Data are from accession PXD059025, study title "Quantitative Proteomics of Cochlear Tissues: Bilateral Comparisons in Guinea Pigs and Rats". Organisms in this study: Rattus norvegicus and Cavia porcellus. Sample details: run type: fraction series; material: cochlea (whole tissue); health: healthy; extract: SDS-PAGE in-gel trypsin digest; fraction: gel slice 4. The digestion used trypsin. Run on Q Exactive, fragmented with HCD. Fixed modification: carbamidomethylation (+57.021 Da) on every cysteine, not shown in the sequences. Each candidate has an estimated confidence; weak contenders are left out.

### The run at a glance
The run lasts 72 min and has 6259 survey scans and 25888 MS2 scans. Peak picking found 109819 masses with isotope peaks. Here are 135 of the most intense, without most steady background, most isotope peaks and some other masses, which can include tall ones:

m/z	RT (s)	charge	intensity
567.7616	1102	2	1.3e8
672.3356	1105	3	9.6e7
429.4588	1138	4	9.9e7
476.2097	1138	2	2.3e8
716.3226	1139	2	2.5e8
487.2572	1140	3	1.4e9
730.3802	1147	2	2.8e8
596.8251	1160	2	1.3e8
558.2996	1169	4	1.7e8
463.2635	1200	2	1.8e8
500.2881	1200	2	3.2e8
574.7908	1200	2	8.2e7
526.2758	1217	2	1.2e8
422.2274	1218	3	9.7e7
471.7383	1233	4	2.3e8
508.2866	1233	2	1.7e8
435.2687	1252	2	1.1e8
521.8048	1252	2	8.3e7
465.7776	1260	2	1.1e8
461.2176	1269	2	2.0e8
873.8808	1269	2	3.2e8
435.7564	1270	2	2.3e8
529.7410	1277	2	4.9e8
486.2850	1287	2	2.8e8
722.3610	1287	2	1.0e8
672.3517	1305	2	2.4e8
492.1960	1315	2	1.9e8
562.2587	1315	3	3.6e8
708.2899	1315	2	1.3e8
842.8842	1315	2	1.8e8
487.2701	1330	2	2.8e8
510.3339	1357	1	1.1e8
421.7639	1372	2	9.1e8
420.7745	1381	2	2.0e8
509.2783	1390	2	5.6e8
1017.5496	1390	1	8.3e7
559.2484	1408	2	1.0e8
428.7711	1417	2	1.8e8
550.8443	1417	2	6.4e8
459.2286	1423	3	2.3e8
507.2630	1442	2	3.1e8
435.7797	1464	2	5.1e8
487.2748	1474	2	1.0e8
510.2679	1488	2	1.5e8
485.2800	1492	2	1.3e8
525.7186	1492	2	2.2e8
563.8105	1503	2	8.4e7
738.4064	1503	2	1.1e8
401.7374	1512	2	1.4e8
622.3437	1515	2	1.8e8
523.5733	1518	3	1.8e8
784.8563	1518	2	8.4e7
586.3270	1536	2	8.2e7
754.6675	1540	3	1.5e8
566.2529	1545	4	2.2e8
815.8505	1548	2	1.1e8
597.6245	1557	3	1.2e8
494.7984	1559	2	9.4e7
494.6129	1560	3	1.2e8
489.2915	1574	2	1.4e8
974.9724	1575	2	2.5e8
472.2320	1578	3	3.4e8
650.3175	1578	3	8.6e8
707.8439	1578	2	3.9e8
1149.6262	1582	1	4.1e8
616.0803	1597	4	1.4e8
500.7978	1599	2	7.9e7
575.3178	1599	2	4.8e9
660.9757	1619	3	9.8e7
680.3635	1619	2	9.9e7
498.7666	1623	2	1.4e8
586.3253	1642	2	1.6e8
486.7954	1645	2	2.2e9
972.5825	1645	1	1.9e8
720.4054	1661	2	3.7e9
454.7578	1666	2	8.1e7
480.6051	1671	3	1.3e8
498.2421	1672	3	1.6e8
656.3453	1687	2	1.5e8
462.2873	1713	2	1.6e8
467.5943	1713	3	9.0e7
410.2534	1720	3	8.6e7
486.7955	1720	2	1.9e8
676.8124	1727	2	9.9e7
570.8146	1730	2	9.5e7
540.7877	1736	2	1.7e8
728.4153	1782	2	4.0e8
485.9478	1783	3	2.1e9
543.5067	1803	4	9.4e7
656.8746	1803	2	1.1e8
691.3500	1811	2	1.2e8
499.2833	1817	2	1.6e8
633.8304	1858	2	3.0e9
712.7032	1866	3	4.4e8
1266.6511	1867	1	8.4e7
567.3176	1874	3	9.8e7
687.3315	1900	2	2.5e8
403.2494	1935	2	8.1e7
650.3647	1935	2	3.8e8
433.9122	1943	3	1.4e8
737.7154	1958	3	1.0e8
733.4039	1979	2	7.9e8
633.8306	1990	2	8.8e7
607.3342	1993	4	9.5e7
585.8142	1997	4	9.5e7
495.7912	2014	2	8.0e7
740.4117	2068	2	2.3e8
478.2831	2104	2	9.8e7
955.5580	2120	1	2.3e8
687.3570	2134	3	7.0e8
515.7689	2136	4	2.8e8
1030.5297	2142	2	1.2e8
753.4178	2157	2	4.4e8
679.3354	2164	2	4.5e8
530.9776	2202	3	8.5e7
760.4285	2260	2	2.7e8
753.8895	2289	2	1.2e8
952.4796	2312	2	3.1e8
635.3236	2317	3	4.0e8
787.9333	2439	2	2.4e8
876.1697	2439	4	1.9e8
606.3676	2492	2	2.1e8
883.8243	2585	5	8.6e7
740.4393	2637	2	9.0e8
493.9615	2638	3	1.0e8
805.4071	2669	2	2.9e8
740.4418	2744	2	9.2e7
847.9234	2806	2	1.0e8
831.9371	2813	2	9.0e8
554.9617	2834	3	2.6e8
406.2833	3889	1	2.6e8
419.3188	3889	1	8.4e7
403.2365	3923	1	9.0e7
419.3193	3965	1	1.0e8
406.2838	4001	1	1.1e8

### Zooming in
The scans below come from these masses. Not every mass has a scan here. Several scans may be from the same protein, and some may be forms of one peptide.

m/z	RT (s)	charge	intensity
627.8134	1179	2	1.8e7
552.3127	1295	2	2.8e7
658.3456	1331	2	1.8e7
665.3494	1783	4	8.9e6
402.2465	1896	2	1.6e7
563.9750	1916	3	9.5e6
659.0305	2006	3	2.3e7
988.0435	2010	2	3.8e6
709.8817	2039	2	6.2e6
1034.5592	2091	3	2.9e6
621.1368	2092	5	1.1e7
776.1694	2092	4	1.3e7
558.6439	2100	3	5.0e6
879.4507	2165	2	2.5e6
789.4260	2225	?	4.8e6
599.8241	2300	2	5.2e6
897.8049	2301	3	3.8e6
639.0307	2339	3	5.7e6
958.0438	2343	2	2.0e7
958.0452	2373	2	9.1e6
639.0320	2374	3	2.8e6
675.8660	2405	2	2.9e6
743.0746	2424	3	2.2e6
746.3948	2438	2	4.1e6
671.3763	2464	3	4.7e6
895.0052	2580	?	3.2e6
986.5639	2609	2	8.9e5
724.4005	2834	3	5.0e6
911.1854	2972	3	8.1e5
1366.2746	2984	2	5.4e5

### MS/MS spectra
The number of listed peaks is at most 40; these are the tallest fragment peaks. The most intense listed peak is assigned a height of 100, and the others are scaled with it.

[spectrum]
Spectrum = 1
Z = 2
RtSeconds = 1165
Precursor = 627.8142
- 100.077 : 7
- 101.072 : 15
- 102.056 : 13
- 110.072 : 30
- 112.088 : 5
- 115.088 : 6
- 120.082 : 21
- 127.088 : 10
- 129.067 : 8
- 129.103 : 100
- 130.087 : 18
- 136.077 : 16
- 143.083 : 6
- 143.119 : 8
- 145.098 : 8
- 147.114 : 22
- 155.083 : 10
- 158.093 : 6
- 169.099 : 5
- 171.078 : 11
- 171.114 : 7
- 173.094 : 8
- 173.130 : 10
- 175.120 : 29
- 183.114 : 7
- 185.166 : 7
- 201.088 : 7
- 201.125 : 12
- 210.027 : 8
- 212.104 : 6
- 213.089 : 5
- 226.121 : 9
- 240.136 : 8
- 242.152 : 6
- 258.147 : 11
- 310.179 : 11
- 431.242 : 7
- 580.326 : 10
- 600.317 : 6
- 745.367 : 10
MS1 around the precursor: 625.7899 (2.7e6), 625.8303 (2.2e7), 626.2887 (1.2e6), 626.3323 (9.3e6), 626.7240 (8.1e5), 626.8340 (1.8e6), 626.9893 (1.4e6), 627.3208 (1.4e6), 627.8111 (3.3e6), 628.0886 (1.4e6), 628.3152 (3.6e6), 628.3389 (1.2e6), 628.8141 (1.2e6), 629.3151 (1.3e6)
Explained peaks:
mz,ion
175.120,y1
431.242,y4
745.367,y7
310.179,b3
158.093,y1-NH3
183.114,a2
101.072,immonium Q
102.056,immonium E
112.088,immonium R-NH3
First choice: [Gln->pyro-Glu]-QVVAEGQEGAQR - 0.90
Source protein: Periaxin (Prx, Q63425)

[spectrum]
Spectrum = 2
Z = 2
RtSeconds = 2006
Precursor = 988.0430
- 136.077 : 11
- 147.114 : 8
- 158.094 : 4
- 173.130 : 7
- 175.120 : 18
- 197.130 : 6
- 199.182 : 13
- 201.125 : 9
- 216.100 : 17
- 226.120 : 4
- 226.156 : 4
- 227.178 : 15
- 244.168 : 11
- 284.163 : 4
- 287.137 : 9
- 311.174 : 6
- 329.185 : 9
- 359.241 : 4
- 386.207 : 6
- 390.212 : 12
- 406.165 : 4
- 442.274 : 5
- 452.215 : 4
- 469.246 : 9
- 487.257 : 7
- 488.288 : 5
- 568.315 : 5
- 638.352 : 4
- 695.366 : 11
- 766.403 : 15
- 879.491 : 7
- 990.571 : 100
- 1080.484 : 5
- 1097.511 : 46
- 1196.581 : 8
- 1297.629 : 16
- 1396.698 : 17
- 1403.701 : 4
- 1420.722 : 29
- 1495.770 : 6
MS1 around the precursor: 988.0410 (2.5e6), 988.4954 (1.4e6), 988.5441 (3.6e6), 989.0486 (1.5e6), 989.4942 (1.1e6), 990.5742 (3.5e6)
Explained peaks:
mz,ion
175.120,y1
695.366,y7
766.403,y8
879.491,y9
1420.722,y14
227.178,b2
442.274,b4
158.094,y1-NH3
1403.701,y14-NH3
199.182,a2
226.120,int AGP
311.174,int LSQ-H2O
329.185,int LSQ
First choice: LLSQLPSGNWIAGPAHTGR - 0.90
Source protein: Cell adhesion molecule CEACAM16 (Ceacam16, D3ZQE1)

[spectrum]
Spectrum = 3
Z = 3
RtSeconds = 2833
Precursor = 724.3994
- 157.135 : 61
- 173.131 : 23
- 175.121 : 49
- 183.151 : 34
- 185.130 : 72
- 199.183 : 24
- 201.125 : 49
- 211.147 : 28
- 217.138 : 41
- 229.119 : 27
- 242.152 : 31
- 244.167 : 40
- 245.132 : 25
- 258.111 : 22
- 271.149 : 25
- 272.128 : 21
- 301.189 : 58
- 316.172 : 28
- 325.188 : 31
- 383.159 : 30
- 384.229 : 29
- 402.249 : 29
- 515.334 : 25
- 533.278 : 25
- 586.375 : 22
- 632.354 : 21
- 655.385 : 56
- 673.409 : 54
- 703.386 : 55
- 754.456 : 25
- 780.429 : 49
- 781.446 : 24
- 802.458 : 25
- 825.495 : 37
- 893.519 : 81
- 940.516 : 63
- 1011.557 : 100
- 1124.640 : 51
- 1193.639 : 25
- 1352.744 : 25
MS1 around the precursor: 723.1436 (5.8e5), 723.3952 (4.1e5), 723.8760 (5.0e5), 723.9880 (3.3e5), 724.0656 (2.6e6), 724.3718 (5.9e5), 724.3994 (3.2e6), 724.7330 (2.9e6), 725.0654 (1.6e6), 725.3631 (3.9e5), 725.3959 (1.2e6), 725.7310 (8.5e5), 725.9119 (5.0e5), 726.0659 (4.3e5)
Explained peaks:
mz,ion
175.121,y1
402.249,y3
185.130,b2
1352.744,b13
157.135,a2
First choice: LAAAFSAYTPLFVLTAMNIR via the M+1 peak - 0.35; RPGEATAASSEIKALQQTRR via the M+1 peak - 0.10; other - 0.55
The evidence is split between these peptides.
Source protein: Alpha kinase 1 (ALPK1, H0VCB1, Cavia porcellus), if the peptide is right

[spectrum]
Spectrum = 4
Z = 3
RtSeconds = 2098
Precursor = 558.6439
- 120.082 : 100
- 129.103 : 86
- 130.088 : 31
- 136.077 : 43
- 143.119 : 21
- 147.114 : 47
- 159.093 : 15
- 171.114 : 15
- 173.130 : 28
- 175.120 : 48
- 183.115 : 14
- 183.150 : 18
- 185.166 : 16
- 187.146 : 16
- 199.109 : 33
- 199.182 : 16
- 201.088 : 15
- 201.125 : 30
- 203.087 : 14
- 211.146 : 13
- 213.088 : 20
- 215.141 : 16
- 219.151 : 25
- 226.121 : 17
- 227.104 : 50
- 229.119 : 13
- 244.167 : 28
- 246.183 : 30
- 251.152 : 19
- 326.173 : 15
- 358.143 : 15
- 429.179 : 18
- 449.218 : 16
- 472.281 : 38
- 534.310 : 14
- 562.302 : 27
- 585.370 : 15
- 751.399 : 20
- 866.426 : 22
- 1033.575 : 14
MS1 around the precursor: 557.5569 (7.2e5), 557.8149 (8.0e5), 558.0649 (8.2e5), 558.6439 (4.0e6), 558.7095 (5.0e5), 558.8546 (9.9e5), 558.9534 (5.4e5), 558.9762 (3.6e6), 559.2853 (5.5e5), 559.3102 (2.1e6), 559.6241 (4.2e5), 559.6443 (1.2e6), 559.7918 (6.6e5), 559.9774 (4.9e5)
Explained peaks:
mz,ion
147.114,y1
246.183,y2
472.281,y4
585.370,y5
1033.575,y9
211.146,b2
129.103,y1-H2O
130.088,y1-NH3
183.150,a2
First choice: IPEMAVPDVHLPEVK - 0.90
Source protein: Periaxin (Prx, Q63425)

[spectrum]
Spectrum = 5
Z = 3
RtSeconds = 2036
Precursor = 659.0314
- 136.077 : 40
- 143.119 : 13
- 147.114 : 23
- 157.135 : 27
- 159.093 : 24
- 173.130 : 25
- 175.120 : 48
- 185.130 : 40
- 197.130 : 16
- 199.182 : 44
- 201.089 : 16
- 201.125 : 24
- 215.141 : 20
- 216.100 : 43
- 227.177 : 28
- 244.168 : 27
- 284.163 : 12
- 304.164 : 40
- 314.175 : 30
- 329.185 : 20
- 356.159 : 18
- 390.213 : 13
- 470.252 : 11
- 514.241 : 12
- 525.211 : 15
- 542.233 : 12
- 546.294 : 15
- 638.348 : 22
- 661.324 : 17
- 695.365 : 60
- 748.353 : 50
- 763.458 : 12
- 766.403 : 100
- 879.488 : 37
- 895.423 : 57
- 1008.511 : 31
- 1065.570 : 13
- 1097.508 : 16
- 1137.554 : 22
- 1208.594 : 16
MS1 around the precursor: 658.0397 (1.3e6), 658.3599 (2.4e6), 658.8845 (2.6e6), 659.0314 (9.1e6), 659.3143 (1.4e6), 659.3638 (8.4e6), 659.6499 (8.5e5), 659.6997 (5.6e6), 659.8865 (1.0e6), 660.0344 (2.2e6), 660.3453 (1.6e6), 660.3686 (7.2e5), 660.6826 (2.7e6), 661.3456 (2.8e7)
The same neutral mass as scan 2, in a different charge state and at about the same time. Recurring here: that scan's b2, y1, y7, y8 and y9.
Explained peaks:
mz,ion
175.120,y1
470.252,y4
638.348,y6
695.365,y7
766.403,y8
879.488,y9
1065.570,y10
227.177,b2
199.182,a2
329.185,int LSQ
356.159,int PSGN
159.093,immonium W
First choice: LLSQLPSGNWIAGPAHTGR - 0.90
Source protein: Cell adhesion molecule CEACAM16 (Ceacam16, D3ZQE1)

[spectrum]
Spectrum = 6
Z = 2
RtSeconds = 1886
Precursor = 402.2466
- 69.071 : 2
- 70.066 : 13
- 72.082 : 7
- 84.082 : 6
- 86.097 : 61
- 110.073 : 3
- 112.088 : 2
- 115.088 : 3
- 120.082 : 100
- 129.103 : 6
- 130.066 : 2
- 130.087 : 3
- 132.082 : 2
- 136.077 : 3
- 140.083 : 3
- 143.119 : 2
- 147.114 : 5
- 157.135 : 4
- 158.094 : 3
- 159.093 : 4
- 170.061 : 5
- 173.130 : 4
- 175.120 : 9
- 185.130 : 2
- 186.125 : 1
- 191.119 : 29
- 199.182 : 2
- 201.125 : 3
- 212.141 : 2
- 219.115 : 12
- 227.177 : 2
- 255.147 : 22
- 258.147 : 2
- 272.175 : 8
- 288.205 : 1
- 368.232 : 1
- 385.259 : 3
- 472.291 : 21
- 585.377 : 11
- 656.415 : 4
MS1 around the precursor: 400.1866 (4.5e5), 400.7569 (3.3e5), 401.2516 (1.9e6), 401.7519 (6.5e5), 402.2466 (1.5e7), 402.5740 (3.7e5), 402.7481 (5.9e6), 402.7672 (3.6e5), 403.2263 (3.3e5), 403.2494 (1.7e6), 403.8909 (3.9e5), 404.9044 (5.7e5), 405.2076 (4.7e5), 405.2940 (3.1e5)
Explained peaks:
mz,ion
175.120,y1
272.175,y2
385.259,y3
472.291,y4
585.377,y5
656.415,y6
219.115,b2
158.094,y1-NH3
255.147,y2-NH3
368.232,y3-NH3
191.119,a2
157.135,int AI-CO
173.130,int IS-CO
185.130,int AI
201.125,int IS
70.066,immonium P
86.097,immonium L/I
112.088,immonium R-NH3
120.082,immonium F
First choice: FAISLPR - 0.99
Source protein: Periaxin (Prx, Q63425) (or a close relative)

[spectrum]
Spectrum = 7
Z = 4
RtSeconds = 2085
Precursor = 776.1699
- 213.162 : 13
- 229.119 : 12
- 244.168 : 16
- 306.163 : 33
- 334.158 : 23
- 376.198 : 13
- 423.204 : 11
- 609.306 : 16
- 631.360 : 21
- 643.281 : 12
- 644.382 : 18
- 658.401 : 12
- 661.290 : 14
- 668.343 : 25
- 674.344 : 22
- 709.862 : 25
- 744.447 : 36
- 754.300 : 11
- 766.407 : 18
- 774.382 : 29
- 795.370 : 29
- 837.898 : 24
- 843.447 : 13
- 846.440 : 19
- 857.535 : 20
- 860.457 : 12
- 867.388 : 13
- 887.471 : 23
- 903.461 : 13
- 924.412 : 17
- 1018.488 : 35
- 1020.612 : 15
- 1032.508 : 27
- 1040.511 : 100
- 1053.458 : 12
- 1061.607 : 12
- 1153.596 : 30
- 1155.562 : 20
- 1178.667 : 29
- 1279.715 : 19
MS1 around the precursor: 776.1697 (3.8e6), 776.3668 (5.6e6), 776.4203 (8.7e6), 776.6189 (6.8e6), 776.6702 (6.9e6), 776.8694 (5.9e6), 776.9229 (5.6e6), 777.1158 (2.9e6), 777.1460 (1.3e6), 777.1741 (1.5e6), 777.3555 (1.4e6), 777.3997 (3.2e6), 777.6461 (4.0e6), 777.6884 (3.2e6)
Explained peaks:
mz,ion
631.360,y5
744.447,y6
857.535,y7
1178.667,y10
1279.715,y11
668.343,b6
1040.511,b10
1153.596,b11
674.344,b13++
709.862,b14++
766.407,b15++
843.447,b17++
795.370,b8-NH3
903.461,b18-NH3++
229.119,int LD
423.204,int DIHG
First choice: EAVRPDGSLDIHGALPGHTGTYILQTLNR - 0.90
Source protein: Cell adhesion molecule CEACAM16 (Ceacam16, D3ZQE1)

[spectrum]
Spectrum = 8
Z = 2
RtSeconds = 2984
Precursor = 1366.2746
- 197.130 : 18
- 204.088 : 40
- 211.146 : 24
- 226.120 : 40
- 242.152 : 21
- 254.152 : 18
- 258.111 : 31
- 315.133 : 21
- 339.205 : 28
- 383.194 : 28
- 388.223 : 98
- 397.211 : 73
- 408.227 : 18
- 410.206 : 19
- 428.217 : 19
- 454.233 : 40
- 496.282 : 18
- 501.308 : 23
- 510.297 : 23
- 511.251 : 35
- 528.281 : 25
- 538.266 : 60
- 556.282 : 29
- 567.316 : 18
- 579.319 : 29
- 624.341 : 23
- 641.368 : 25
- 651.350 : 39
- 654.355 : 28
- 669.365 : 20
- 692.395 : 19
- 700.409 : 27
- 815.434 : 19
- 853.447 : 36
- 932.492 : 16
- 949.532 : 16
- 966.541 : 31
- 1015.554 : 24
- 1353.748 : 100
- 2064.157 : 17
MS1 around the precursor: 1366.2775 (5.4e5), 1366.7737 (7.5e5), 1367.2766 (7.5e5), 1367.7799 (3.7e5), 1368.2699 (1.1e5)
Explained peaks:
mz,ion
388.223,y4
501.308,y5
700.409,y7
815.434,y8
1015.554,y10
1353.748,y13
315.133,b4
556.282,b7
669.365,b8
538.266,b7-H2O
651.350,b8-H2O
528.281,a7
641.368,a8
242.152,int AGL
258.111,int AGE
339.205,int IPQ
397.211,int PALD
428.217,int LDAQ
510.297,int PALDL
654.355,int PQLSLD
First choice: GAGEAGLLPALDLSIPQLSLDAQLPSGK - 0.90
Source protein: Periaxin (Prx, Q63425)

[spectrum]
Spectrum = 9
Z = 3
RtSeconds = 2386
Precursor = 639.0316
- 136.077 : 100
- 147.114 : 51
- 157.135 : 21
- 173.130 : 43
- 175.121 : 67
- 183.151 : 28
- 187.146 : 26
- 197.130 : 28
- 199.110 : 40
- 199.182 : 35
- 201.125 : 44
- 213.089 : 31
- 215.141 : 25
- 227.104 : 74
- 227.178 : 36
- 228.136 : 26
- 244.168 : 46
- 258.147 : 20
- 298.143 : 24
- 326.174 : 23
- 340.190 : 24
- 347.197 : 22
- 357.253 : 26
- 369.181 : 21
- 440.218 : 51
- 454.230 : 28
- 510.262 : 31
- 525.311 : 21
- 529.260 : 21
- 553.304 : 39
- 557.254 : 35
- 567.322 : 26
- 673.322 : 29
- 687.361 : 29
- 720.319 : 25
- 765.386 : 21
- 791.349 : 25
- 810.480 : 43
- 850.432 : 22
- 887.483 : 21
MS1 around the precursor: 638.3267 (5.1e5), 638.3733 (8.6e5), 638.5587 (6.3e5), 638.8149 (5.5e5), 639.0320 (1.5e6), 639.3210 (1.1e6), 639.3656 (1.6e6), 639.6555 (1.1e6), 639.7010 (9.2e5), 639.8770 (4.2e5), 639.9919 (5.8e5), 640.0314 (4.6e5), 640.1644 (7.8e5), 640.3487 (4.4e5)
Explained peaks:
mz,ion
147.114,y1
244.168,y2
357.253,y3
810.480,y7
298.143,b3
369.181,b4
440.218,b5
553.304,b6
765.386,b8
525.311,a6
326.174,int IPD
340.190,int LPE
567.322,int PEVQL
First choice: APEAAIPDVQLPEVQLPK - 0.99
Source protein: Periaxin (Prx, Q63425)

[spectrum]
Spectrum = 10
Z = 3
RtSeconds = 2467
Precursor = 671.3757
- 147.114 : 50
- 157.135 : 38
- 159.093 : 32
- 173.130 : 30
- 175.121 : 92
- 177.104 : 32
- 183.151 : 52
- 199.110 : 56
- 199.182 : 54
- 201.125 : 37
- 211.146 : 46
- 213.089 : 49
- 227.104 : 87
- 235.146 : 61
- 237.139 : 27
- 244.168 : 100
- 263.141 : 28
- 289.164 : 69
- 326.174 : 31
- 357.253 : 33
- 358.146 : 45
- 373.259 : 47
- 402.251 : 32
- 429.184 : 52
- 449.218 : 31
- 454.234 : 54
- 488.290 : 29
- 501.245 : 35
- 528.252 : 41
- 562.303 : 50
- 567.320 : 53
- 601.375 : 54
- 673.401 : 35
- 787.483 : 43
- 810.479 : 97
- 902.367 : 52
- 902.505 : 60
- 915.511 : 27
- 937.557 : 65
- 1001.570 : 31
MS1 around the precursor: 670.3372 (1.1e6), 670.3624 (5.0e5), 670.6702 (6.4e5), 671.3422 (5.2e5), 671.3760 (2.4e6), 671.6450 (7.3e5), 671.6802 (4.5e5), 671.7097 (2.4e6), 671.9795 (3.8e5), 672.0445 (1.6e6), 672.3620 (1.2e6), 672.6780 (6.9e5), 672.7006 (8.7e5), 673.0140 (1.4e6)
Explained peaks:
mz,ion
147.114,y1
244.168,y2
357.253,y3
810.479,y7
211.146,b2
183.151,a2
First choice: IPEMAVPDVHLPDIQLPK - 0.90
Source protein: Periaxin (Prx, Q63425)

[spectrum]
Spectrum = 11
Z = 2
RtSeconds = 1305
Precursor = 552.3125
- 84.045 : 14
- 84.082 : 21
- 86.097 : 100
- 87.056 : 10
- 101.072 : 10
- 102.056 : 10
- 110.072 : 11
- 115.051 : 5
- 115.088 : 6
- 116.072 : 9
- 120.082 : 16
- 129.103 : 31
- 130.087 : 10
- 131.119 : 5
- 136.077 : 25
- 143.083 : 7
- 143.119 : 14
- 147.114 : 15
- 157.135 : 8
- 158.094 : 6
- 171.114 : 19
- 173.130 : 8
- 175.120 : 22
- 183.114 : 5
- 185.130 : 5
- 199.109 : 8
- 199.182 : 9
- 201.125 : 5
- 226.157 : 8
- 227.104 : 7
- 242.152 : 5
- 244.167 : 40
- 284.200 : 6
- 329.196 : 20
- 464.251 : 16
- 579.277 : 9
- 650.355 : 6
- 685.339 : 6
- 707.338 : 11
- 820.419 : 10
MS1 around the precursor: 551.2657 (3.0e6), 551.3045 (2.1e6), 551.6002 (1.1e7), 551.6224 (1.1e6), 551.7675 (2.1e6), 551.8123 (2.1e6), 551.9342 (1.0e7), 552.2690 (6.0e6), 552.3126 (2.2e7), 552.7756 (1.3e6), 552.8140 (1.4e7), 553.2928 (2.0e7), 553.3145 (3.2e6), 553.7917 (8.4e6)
Explained peaks:
mz,ion
175.120,y1
464.251,y4
579.277,y5
707.338,y6
820.419,y7
171.114,b2
284.200,b3
158.094,y1-NH3
143.119,a2
84.045,immonium Q-NH3
86.097,immonium L/I
101.072,immonium Q
First choice: VAILQDSTTR - 0.99
Source protein: Cell adhesion molecule CEACAM16 (Ceacam16, D3ZQE1)

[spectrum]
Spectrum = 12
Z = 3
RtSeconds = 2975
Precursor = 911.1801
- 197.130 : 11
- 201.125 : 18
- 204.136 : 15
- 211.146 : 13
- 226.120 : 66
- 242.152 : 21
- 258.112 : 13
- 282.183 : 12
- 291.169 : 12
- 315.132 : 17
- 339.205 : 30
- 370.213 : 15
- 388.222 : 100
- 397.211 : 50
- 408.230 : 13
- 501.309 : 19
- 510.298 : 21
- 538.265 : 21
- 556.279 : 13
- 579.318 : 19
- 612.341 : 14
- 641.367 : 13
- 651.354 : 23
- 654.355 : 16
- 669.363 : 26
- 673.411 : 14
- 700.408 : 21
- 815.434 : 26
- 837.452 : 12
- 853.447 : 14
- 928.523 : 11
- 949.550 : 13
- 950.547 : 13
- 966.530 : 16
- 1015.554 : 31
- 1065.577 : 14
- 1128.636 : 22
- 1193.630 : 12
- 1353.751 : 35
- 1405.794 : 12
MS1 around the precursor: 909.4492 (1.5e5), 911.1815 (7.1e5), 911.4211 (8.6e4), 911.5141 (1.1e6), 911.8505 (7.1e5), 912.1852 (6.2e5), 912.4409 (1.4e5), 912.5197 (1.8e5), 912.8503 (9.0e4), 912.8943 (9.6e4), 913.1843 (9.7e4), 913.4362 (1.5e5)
Same neutral mass as scan 8, at another charge and at about the same time. Shared peaks include scan 8's b7, b8, y4, y5, y7, y8, y10 and y13.
Explained peaks:
mz,ion
204.136,y2
291.169,y3
388.222,y4
501.309,y5
700.408,y7
815.434,y8
928.523,y9
1015.554,y10
1128.636,y11
1353.751,y13
315.132,b4
556.279,b7
669.363,b8
837.452,b10
950.547,b11
1065.577,b12
370.213,y4-H2O
242.152,y5-H2O++
612.341,y6-NH3
538.265,b7-H2O
651.354,b8-H2O
641.367,a8
201.125,int LS
211.146,int LP
226.120,int PQ
258.112,int AGE
282.183,int LPA
339.205,int IPQ
397.211,int PALD
510.298,int PALDL
654.355,int PQLSLD
First choice: GAGEAGLLPALDLSIPQLSLDAQLPSGK - 0.99
Source protein: Periaxin (Prx, Q63425)

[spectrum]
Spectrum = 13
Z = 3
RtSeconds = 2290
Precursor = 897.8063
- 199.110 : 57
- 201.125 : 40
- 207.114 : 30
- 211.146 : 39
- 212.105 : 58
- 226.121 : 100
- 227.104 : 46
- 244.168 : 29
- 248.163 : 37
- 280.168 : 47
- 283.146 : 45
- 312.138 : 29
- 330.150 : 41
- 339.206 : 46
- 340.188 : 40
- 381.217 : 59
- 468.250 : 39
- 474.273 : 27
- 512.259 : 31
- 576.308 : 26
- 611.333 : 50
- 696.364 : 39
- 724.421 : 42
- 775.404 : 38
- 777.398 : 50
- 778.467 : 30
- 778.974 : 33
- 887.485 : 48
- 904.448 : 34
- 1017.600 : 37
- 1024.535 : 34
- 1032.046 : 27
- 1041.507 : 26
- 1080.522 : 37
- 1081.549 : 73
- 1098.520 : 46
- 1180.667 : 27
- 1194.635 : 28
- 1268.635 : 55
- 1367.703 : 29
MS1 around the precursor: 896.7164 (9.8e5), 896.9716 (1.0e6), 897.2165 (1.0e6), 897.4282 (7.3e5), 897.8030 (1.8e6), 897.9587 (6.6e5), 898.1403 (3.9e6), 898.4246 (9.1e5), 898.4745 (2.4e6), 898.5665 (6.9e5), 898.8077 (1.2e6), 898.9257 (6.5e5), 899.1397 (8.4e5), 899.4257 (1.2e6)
Explained peaks:
mz,ion
576.308,y6
775.404,y8
904.448,y9
1041.507,y10
1098.520,y11
1268.635,y13
1367.703,y14
1032.046,y20++
1081.549,y21++
330.150,b3
201.125,y2-NH3
1080.522,y11-H2O
312.138,b3-H2O
512.259,b5-H2O
611.333,b6-H2O
339.206,int PQL
468.250,int PQLE
696.364,int PQLELD
First choice: MPTVTVPQLELDVGLGHEAQAGETAK - 0.90
Source protein: Periaxin (Prx, Q63425)

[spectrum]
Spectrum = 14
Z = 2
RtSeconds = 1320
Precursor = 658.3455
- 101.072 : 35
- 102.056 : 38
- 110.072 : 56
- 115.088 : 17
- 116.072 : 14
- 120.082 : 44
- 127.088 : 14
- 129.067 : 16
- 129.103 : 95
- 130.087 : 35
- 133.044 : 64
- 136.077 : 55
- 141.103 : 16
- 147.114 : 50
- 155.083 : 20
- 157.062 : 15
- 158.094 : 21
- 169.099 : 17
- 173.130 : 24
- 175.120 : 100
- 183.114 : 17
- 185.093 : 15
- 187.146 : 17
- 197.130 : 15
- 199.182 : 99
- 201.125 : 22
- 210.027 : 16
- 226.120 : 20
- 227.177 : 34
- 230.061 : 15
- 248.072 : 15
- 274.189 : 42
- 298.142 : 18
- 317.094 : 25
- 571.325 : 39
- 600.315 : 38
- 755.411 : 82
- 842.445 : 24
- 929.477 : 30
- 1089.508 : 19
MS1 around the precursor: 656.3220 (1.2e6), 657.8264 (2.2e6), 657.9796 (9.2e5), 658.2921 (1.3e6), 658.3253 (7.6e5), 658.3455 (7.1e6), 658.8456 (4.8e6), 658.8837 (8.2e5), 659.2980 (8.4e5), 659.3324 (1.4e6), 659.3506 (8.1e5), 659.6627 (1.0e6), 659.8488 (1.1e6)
Explained peaks:
mz,ion
175.120,y1
274.189,y2
571.325,y5
755.411,y7
842.445,y8
929.477,y9
1089.508,y10
227.177,b2
158.094,y1-NH3
199.182,a2
298.142,int PAE
102.056,immonium E
133.044,immonium C(cam)
First choice: LICSSPSPAEVR - 0.99
Source protein: Cell adhesion molecule CEACAM16 (Ceacam16, D3ZQE1)

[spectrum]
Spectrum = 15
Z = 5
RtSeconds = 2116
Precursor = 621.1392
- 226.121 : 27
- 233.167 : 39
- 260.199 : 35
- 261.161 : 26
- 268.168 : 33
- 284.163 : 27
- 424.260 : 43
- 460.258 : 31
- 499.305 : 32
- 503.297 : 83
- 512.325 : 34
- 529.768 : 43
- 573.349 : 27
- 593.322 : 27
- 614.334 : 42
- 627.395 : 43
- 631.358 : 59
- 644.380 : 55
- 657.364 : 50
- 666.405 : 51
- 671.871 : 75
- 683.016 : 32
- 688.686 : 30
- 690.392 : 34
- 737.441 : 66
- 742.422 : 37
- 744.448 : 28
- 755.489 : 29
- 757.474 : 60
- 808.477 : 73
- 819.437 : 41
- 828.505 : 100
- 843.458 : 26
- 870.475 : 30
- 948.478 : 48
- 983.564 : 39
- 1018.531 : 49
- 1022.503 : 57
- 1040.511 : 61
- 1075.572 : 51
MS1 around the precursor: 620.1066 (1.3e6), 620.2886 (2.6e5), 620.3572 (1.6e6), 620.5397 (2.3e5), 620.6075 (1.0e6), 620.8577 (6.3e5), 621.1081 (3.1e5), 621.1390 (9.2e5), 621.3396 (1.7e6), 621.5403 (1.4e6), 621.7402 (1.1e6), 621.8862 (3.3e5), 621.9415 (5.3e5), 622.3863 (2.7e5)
The same neutral mass as scan 7, at another charge. Recurring here: scan 7's b10, y5 and y6.
Explained peaks:
mz,ion
503.297,y4
631.358,y5
744.448,y6
1040.511,b10
614.334,y5-NH3
1022.503,b10-H2O
First choice: EAVRPDGSLDIHGALPGHTGTYILQTLNR - 0.60; other - 0.40
Source protein: Cell adhesion molecule CEACAM16 (Ceacam16, D3ZQE1), if the peptide is right

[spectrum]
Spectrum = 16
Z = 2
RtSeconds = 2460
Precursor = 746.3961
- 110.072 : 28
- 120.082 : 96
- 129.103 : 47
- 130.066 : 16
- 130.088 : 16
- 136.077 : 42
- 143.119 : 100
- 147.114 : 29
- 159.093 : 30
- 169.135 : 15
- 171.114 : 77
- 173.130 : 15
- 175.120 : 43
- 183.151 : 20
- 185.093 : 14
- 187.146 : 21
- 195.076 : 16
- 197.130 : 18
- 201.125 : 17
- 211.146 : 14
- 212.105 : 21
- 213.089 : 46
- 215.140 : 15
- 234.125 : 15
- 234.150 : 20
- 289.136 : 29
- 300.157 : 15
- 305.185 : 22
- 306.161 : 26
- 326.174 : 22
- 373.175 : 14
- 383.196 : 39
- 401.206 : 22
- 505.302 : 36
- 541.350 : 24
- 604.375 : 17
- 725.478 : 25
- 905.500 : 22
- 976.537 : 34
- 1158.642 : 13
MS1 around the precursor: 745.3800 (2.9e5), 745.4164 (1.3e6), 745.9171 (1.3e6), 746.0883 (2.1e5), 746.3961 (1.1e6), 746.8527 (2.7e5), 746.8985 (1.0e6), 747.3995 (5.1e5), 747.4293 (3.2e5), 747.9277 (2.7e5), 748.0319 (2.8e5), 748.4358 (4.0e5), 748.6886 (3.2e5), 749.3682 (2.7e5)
Explained peaks:
mz,ion
175.120,y1
541.350,y5
725.478,y7
1158.642,y11
306.161,a2
120.082,immonium F
159.093,immonium W
First choice: WFFNGDALPVAVR - 0.90
Source protein: Cell adhesion molecule CEACAM16 (Ceacam16, D3ZQE1)
Probable second peptide in the scan: GLETIASDVVSLASK, charge 2, m/z 745.42; its peaks: y1 147.114, b2 171.114, b3 300.157, y3 305.185, b4 401.206, y10 976.537

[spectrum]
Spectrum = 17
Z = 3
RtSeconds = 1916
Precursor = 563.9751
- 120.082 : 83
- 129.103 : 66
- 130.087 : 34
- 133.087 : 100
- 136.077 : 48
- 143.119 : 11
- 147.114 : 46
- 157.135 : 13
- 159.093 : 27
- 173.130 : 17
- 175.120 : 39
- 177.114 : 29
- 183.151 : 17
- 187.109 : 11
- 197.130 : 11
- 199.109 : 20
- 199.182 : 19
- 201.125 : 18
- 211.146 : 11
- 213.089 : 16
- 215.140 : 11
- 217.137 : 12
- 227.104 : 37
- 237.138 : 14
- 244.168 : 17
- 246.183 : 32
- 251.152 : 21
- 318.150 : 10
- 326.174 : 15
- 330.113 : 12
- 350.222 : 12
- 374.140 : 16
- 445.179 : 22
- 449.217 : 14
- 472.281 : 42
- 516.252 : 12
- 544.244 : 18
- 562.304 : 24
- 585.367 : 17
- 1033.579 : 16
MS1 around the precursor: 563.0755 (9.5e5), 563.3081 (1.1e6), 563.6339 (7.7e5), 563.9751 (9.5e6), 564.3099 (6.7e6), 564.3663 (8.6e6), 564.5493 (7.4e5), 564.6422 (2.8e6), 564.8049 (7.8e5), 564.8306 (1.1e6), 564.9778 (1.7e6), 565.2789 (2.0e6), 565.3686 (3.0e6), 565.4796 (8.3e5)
Compared with scan 4, this peptide measures about 15.99 Da heavier. The peaks in common include that scan's b2, y1, y2, y4, y5 and y9.
Explained peaks:
mz,ion
147.114,y1
246.183,y2
472.281,y4
585.367,y5
1033.579,y9
211.146,b2
129.103,y1-H2O
130.087,y1-NH3
183.151,a2
318.150,int M[Oxidation]AV
326.174,int PEV
350.222,int VHL
374.140,int PEM[Oxidation]
445.179,int PEM[Oxidation]A
449.217,int PDVH
544.244,int PEM[Oxidation]AV
562.304,int PDVHL
First choice: IPEM[Oxidation]AVPDVHLPEVK - 0.90
Source protein: Periaxin (Prx, Q63425)

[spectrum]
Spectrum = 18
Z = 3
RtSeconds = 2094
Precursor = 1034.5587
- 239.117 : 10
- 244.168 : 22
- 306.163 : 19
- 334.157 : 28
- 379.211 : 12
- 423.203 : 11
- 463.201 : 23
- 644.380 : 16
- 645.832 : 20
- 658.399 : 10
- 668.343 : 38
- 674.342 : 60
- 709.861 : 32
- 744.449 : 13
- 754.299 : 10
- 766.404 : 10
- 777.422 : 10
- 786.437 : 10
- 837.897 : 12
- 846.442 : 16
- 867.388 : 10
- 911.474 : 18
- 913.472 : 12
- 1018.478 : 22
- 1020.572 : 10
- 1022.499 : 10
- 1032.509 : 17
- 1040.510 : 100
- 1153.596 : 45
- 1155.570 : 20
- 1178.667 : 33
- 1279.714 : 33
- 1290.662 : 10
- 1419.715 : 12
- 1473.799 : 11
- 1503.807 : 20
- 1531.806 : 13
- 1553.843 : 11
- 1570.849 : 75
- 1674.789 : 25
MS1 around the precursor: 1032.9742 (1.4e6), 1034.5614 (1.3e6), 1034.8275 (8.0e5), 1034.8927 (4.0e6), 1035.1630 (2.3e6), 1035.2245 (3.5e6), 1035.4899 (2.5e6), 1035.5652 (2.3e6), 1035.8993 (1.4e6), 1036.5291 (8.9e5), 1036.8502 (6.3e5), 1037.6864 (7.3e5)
The same neutral mass as scan 7, in a different charge state and at about the same time. Recurring here: that scan's b10, b11, b13++, b14++, b15++, y6, y10 and y11.
Explained peaks:
mz,ion
744.449,y6
1178.667,y10
1279.714,y11
1473.799,y13
1570.849,y14
668.343,b6
1040.510,b10
1153.596,b11
1290.662,b12
645.832,b12++
674.342,b13++
709.861,b14++
1531.806,b15
766.404,b15++
777.422,y14-NH3++
1022.499,b10-H2O
1503.807,a15
239.117,int HT
379.211,int IHGA
423.203,int DIHG
First choice: EAVRPDGSLDIHGALPGHTGTYILQTLNR - 0.90
Source protein: Cell adhesion molecule CEACAM16 (Ceacam16, D3ZQE1)

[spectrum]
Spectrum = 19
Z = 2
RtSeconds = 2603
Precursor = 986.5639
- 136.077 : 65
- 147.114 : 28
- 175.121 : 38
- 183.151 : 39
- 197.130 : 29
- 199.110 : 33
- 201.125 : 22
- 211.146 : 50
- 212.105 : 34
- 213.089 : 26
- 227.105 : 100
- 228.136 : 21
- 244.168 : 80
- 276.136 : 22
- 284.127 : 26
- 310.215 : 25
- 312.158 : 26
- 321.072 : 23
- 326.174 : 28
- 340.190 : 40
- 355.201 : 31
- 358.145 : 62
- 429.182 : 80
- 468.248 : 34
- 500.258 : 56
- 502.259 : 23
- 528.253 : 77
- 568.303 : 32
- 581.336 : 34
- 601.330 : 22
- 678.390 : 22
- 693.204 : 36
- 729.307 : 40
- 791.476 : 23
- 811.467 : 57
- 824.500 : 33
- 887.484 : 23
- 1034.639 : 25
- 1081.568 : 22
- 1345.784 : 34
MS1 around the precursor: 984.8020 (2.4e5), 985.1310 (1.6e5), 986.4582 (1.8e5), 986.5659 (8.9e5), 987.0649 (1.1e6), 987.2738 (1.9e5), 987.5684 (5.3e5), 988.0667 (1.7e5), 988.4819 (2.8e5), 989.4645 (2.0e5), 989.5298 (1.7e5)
Explained peaks:
mz,ion
147.114,y1
244.168,y2
824.500,y7
1034.639,y9
1345.784,y12
197.130,b2
326.174,b3
528.253,b5
500.258,a5
310.215,int VPL
312.158,int VPD
340.190,int LPE
358.145,int PEM
429.182,int PEMA
468.248,int PELQ
581.336,int PELQL
678.390,int PLPELQ
First choice: VPEMAVPDVPLPELQLPK - 0.90
Source protein: Periaxin (Prx, Q63425)

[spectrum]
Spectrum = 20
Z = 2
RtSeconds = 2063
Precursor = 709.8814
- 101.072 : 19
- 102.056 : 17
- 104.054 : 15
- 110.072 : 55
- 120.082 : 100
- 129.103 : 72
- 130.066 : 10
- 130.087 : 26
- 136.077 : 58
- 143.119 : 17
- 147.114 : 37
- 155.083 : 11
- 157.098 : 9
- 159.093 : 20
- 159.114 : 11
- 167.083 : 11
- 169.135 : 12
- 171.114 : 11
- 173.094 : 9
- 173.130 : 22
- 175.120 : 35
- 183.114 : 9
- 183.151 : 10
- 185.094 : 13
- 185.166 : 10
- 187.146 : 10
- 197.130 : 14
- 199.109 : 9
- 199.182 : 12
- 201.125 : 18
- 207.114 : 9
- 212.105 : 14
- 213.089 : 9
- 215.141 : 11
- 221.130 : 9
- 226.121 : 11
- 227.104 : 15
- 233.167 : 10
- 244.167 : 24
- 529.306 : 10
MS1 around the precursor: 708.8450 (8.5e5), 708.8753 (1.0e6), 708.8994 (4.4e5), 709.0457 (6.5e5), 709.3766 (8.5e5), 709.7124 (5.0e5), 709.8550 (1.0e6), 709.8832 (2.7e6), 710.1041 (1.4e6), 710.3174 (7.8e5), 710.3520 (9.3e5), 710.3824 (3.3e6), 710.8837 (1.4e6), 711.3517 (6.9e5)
Explained peaks:
mz,ion
147.114,y1
529.306,y5
129.103,y1-H2O
130.087,y1-NH3
226.121,int AGP
102.056,immonium E
104.054,immonium M
120.082,immonium F
First choice: MPSFGISVAGPEVK - 0.60; ASGSGLGTDSALRAR - 0.05; other - 0.35
The evidence is split between these peptides.
Source protein: Periaxin (Prx, Q63425), if the peptide is right

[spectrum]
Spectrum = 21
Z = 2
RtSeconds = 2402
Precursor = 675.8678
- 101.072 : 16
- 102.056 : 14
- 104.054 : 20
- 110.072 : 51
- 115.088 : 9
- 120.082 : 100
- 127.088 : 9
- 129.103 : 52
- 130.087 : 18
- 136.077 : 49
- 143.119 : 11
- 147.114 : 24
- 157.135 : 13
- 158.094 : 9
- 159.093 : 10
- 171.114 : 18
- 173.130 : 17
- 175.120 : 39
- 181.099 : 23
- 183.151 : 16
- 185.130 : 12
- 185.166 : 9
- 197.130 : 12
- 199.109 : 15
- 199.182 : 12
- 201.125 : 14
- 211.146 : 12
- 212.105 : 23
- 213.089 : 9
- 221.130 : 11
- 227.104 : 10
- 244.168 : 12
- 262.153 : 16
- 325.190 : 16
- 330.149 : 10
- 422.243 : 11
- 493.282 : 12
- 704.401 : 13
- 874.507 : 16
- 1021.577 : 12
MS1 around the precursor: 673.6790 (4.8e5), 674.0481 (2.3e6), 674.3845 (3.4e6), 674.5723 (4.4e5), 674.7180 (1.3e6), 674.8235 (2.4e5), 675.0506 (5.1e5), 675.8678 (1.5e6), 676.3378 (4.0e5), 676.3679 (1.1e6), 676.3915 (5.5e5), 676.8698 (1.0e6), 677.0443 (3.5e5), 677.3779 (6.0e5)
Explained peaks:
mz,ion
175.120,y1
262.153,y2
704.401,y6
874.507,y8
1021.577,y9
330.149,b3
158.094,y1-NH3
102.056,immonium E
104.054,immonium M
120.082,immonium F
First choice: MPTFGLSLLESR - 0.75; other - 0.25
Source protein: Periaxin (Prx, Q63425), if the peptide is right

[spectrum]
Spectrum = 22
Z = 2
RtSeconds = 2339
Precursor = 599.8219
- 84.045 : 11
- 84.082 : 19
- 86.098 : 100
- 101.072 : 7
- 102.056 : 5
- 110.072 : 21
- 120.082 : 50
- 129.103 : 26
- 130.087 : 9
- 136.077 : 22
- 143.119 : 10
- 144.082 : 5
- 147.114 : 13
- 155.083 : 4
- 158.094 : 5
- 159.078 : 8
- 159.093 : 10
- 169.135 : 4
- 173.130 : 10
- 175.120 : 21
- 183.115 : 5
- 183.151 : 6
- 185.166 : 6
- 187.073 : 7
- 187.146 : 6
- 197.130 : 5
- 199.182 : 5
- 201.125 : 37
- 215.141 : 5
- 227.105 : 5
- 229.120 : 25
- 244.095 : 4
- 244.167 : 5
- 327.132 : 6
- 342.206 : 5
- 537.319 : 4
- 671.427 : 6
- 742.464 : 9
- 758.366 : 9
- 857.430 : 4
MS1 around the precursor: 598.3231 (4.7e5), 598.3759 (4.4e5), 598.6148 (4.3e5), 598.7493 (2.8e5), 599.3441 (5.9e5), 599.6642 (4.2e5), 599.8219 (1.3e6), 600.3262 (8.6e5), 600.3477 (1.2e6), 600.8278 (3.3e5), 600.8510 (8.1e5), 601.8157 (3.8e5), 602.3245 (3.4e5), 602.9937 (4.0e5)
Explained peaks:
mz,ion
175.120,y1
758.366,y5
857.430,y6
229.120,b2
342.206,b3
158.094,y1-NH3
201.125,a2
86.098,immonium L/I
136.077,immonium Y
159.093,immonium W
First choice: DLLVYAWYR - 0.99
Source protein: Cell adhesion molecule CEACAM16 (Ceacam16, D3ZQE1)

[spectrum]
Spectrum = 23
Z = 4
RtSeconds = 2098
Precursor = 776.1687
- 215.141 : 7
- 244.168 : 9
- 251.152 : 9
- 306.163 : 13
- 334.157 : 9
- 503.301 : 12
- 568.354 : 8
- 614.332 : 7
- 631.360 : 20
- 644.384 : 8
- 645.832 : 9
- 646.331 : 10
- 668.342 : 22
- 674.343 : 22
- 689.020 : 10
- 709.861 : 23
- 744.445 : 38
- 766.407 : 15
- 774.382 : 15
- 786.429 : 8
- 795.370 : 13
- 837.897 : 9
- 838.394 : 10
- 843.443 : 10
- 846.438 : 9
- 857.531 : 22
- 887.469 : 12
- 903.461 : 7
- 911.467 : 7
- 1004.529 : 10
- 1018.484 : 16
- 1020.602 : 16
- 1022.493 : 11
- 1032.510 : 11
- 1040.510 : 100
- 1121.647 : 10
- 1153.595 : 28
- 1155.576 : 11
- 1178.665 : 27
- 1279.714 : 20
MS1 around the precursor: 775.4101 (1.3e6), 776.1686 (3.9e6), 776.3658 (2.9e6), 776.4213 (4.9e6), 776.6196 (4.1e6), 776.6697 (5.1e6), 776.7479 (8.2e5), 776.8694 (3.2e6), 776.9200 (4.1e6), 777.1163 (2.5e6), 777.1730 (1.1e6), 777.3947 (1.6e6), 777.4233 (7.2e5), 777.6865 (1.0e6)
Same precursor as scan 7 and at about the same time. Recurring here: scan 7's b14++, b15++, b17++, y5, y6, y7, y10 and y11.
Explained peaks:
mz,ion
503.301,y4
631.360,y5
744.445,y6
857.531,y7
1020.602,y8
1121.647,y9
1178.665,y10
1279.714,y11
668.342,b6
1040.510,b10
1153.595,b11
645.832,b12++
674.343,b13++
709.861,b14++
766.407,b15++
843.443,b17++
614.332,y5-NH3
795.370,b8-NH3
1022.493,b10-H2O
903.461,b18-NH3++
215.141,int TL
251.152,int IH
646.331,b12++ iso1
First choice: EAVRPDGSLDIHGALPGHTGTYILQTLNR - 0.99
Source protein: Cell adhesion molecule CEACAM16 (Ceacam16, D3ZQE1)

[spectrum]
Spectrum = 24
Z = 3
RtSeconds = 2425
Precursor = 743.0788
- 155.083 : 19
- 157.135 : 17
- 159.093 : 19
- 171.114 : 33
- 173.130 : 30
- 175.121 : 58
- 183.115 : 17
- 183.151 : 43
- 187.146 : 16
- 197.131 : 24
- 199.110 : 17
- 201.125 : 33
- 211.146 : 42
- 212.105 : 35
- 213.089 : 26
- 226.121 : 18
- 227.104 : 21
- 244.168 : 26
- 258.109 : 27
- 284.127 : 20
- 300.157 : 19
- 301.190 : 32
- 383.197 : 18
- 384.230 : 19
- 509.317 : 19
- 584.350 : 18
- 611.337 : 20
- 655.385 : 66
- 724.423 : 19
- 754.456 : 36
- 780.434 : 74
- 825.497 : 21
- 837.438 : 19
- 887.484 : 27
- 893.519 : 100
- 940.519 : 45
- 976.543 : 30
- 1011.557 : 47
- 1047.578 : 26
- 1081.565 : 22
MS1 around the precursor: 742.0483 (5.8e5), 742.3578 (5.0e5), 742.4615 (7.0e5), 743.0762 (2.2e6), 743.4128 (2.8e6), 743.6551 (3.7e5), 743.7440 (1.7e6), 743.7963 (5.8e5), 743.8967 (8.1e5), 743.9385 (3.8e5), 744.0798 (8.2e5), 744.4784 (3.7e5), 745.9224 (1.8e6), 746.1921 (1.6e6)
Explained peaks: none
First choice: not identified

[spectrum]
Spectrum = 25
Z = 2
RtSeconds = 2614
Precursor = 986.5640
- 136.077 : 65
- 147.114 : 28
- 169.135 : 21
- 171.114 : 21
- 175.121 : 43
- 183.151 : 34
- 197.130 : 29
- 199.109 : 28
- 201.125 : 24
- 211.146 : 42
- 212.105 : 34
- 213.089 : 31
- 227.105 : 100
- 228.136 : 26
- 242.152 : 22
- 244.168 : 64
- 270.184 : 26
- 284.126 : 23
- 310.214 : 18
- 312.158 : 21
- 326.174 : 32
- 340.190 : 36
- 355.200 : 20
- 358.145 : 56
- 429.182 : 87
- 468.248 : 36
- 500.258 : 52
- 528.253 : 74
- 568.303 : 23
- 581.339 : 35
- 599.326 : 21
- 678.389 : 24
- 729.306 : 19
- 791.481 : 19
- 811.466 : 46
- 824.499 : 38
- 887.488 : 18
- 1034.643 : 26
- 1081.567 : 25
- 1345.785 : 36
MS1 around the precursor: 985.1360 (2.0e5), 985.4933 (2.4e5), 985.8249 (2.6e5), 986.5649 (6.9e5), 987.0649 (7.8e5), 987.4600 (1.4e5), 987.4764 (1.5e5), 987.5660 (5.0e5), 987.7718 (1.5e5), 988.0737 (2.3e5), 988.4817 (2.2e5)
The same precursor as scan 19 and at about the same time. The peaks in common include scan 19's b2, b3, b5, y1, y2, y7, y9 and y12.
Explained peaks:
mz,ion
147.114,y1
244.168,y2
824.499,y7
1034.643,y9
1345.785,y12
197.130,b2
326.174,b3
528.253,b5
169.135,a2
500.258,a5
310.214,int VPL
312.158,int VPD
340.190,int LPE
358.145,int PEM
429.182,int PEMA
468.248,int PELQ
581.339,int PELQL
678.389,int PLPELQ
First choice: VPEMAVPDVPLPELQLPK - 0.90
Source protein: Periaxin (Prx, Q63425)

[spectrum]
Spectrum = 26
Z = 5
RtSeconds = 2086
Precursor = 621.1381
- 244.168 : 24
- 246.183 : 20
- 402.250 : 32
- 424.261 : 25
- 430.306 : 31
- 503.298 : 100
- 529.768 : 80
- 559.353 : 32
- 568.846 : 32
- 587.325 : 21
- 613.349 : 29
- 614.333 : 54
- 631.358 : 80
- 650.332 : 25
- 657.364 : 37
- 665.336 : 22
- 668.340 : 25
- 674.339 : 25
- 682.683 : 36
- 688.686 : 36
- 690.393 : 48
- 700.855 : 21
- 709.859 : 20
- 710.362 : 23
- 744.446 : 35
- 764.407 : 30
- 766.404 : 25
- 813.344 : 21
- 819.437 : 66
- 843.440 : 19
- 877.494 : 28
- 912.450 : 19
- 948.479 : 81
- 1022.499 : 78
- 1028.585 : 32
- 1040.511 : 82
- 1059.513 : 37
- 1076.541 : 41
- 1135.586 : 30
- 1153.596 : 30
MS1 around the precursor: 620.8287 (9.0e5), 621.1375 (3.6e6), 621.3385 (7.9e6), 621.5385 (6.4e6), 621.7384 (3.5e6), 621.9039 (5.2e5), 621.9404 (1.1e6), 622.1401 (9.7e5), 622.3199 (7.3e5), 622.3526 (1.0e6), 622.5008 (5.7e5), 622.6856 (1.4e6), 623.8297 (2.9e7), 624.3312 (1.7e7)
The same neutral mass as scan 18, in a different charge state and at about the same time. Recurring here: scan 18's b6, b10, b11, b13++, b14++, b15++ and y6.
Explained peaks:
mz,ion
402.250,y3
503.298,y4
631.358,y5
744.446,y6
668.340,b6
1040.511,b10
1153.596,b11
674.339,b13++
709.859,b14++
766.404,b15++
843.440,b17++
613.349,y5-H2O
614.333,y5-NH3
650.332,b6-H2O
1022.499,b10-H2O
1135.586,b11-H2O
665.336,b13-H2O++
700.855,b14-H2O++
710.362,b14++ iso1
First choice: EAVRPDGSLDIHGALPGHTGTYILQTLNR - 0.90
Source protein: Cell adhesion molecule CEACAM16 (Ceacam16, D3ZQE1)

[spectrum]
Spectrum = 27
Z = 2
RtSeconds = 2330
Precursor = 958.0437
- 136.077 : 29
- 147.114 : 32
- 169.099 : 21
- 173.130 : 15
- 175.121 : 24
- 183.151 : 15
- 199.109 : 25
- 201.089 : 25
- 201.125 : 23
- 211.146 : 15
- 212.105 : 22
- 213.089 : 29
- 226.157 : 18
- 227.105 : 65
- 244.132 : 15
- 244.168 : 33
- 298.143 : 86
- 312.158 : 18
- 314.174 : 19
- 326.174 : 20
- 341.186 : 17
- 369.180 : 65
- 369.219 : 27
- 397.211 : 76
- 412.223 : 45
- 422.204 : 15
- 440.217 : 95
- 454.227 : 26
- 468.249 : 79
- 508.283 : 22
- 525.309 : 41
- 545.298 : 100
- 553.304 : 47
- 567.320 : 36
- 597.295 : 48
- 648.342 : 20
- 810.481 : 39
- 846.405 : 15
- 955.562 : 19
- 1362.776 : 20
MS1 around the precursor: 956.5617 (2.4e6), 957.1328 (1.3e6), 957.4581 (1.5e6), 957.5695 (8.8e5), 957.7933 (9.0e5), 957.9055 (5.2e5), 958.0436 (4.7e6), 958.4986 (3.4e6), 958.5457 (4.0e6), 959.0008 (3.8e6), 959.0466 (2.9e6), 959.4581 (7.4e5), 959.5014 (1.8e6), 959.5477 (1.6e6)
Same neutral mass as scan 9, at another charge. Recurring here: scan 9's b3, b4, b5, b6, y1, y2 and y7.
Explained peaks:
mz,ion
147.114,y1
244.168,y2
810.481,y7
1362.776,y12
169.099,b2
298.143,b3
369.180,b4
440.217,b5
553.304,b6
226.157,y2-H2O
422.204,b5-H2O
341.186,a4
412.223,a5
525.309,a6
312.158,int PDV
326.174,int IPD
397.211,int AIPD
468.249,int QLPE
567.320,int PEVQL
First choice: APEAAIPDVQLPEVQLPK - 0.90
Source protein: Periaxin (Prx, Q63425)

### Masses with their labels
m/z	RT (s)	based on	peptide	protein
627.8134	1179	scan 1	[Gln->pyro-Glu]-QVVAEGQEGAQR	Prx
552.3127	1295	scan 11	VAILQDSTTR	Ceacam16
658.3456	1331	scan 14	LICSSPSPAEVR	Ceacam16
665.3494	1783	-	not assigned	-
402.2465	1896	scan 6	FAISLPR	Prx (or a close relative)
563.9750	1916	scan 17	IPEM[Oxidation]AVPDVHLPEVK	Prx
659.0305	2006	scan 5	LLSQLPSGNWIAGPAHTGR	Ceacam16
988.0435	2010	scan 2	LLSQLPSGNWIAGPAHTGR	Ceacam16
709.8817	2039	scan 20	MPSFGISVAGPEVK (uncertain)	Prx, if the peptide is right
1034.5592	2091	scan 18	EAVRPDGSLDIHGALPGHTGTYILQTLNR	Ceacam16
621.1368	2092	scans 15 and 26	EAVRPDGSLDIHGALPGHTGTYILQTLNR	Ceacam16
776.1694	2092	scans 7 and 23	EAVRPDGSLDIHGALPGHTGTYILQTLNR	Ceacam16
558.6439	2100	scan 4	IPEMAVPDVHLPEVK	Prx
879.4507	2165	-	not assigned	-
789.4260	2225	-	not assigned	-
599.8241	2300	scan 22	DLLVYAWYR	Ceacam16
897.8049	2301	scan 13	MPTVTVPQLELDVGLGHEAQAGETAK	Prx
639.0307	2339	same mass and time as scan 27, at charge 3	APEAAIPDVQLPEVQLPK	Prx
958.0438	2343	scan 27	APEAAIPDVQLPEVQLPK	Prx
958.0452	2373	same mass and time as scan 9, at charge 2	APEAAIPDVQLPEVQLPK	Prx
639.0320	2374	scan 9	APEAAIPDVQLPEVQLPK	Prx
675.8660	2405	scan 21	MPTFGLSLLESR (uncertain)	Prx, if the peptide is right
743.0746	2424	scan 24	not assigned	-
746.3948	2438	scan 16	WFFNGDALPVAVR	Ceacam16
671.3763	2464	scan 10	IPEMAVPDVHLPDIQLPK	Prx
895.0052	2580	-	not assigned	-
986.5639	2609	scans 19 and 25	VPEMAVPDVPLPELQLPK	Prx
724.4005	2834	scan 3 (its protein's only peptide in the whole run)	LAAAFSAYTPLFVLTAMNIR via the M+1 peak (only a guess)	ALPK1, if the peptide is right (rests on one peptide)
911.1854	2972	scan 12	GAGEAGLLPALDLSIPQLSLDAQLPSGK	Prx
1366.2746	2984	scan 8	GAGEAGLLPALDLSIPQLSLDAQLPSGK	Prx

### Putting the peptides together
- Scans 1, 4, 6, 8, 9, 10, 12, 13, 17, 19, 25 and 27: 8 peptides of Periaxin (Prx, Q63425). These scans cover residues 456-473, 482-496, 513-530, 684-701, 900-906, 917-944, 1066-1077 and 1141-1166 of its 1383 residues. 1 of the peptides could also come from a close relative. Scans 20 and 21 may belong here too.
- Scans 2, 5, 7, 11, 14, 16, 18, 22, 23 and 26: 6 peptides of Cell adhesion molecule CEACAM16 (Ceacam16, D3ZQE1). These scans cover residues 87-115, 153-177, 227-236, 345-353 and 362-380 of its 423 residues. Scan 15 may belong here too.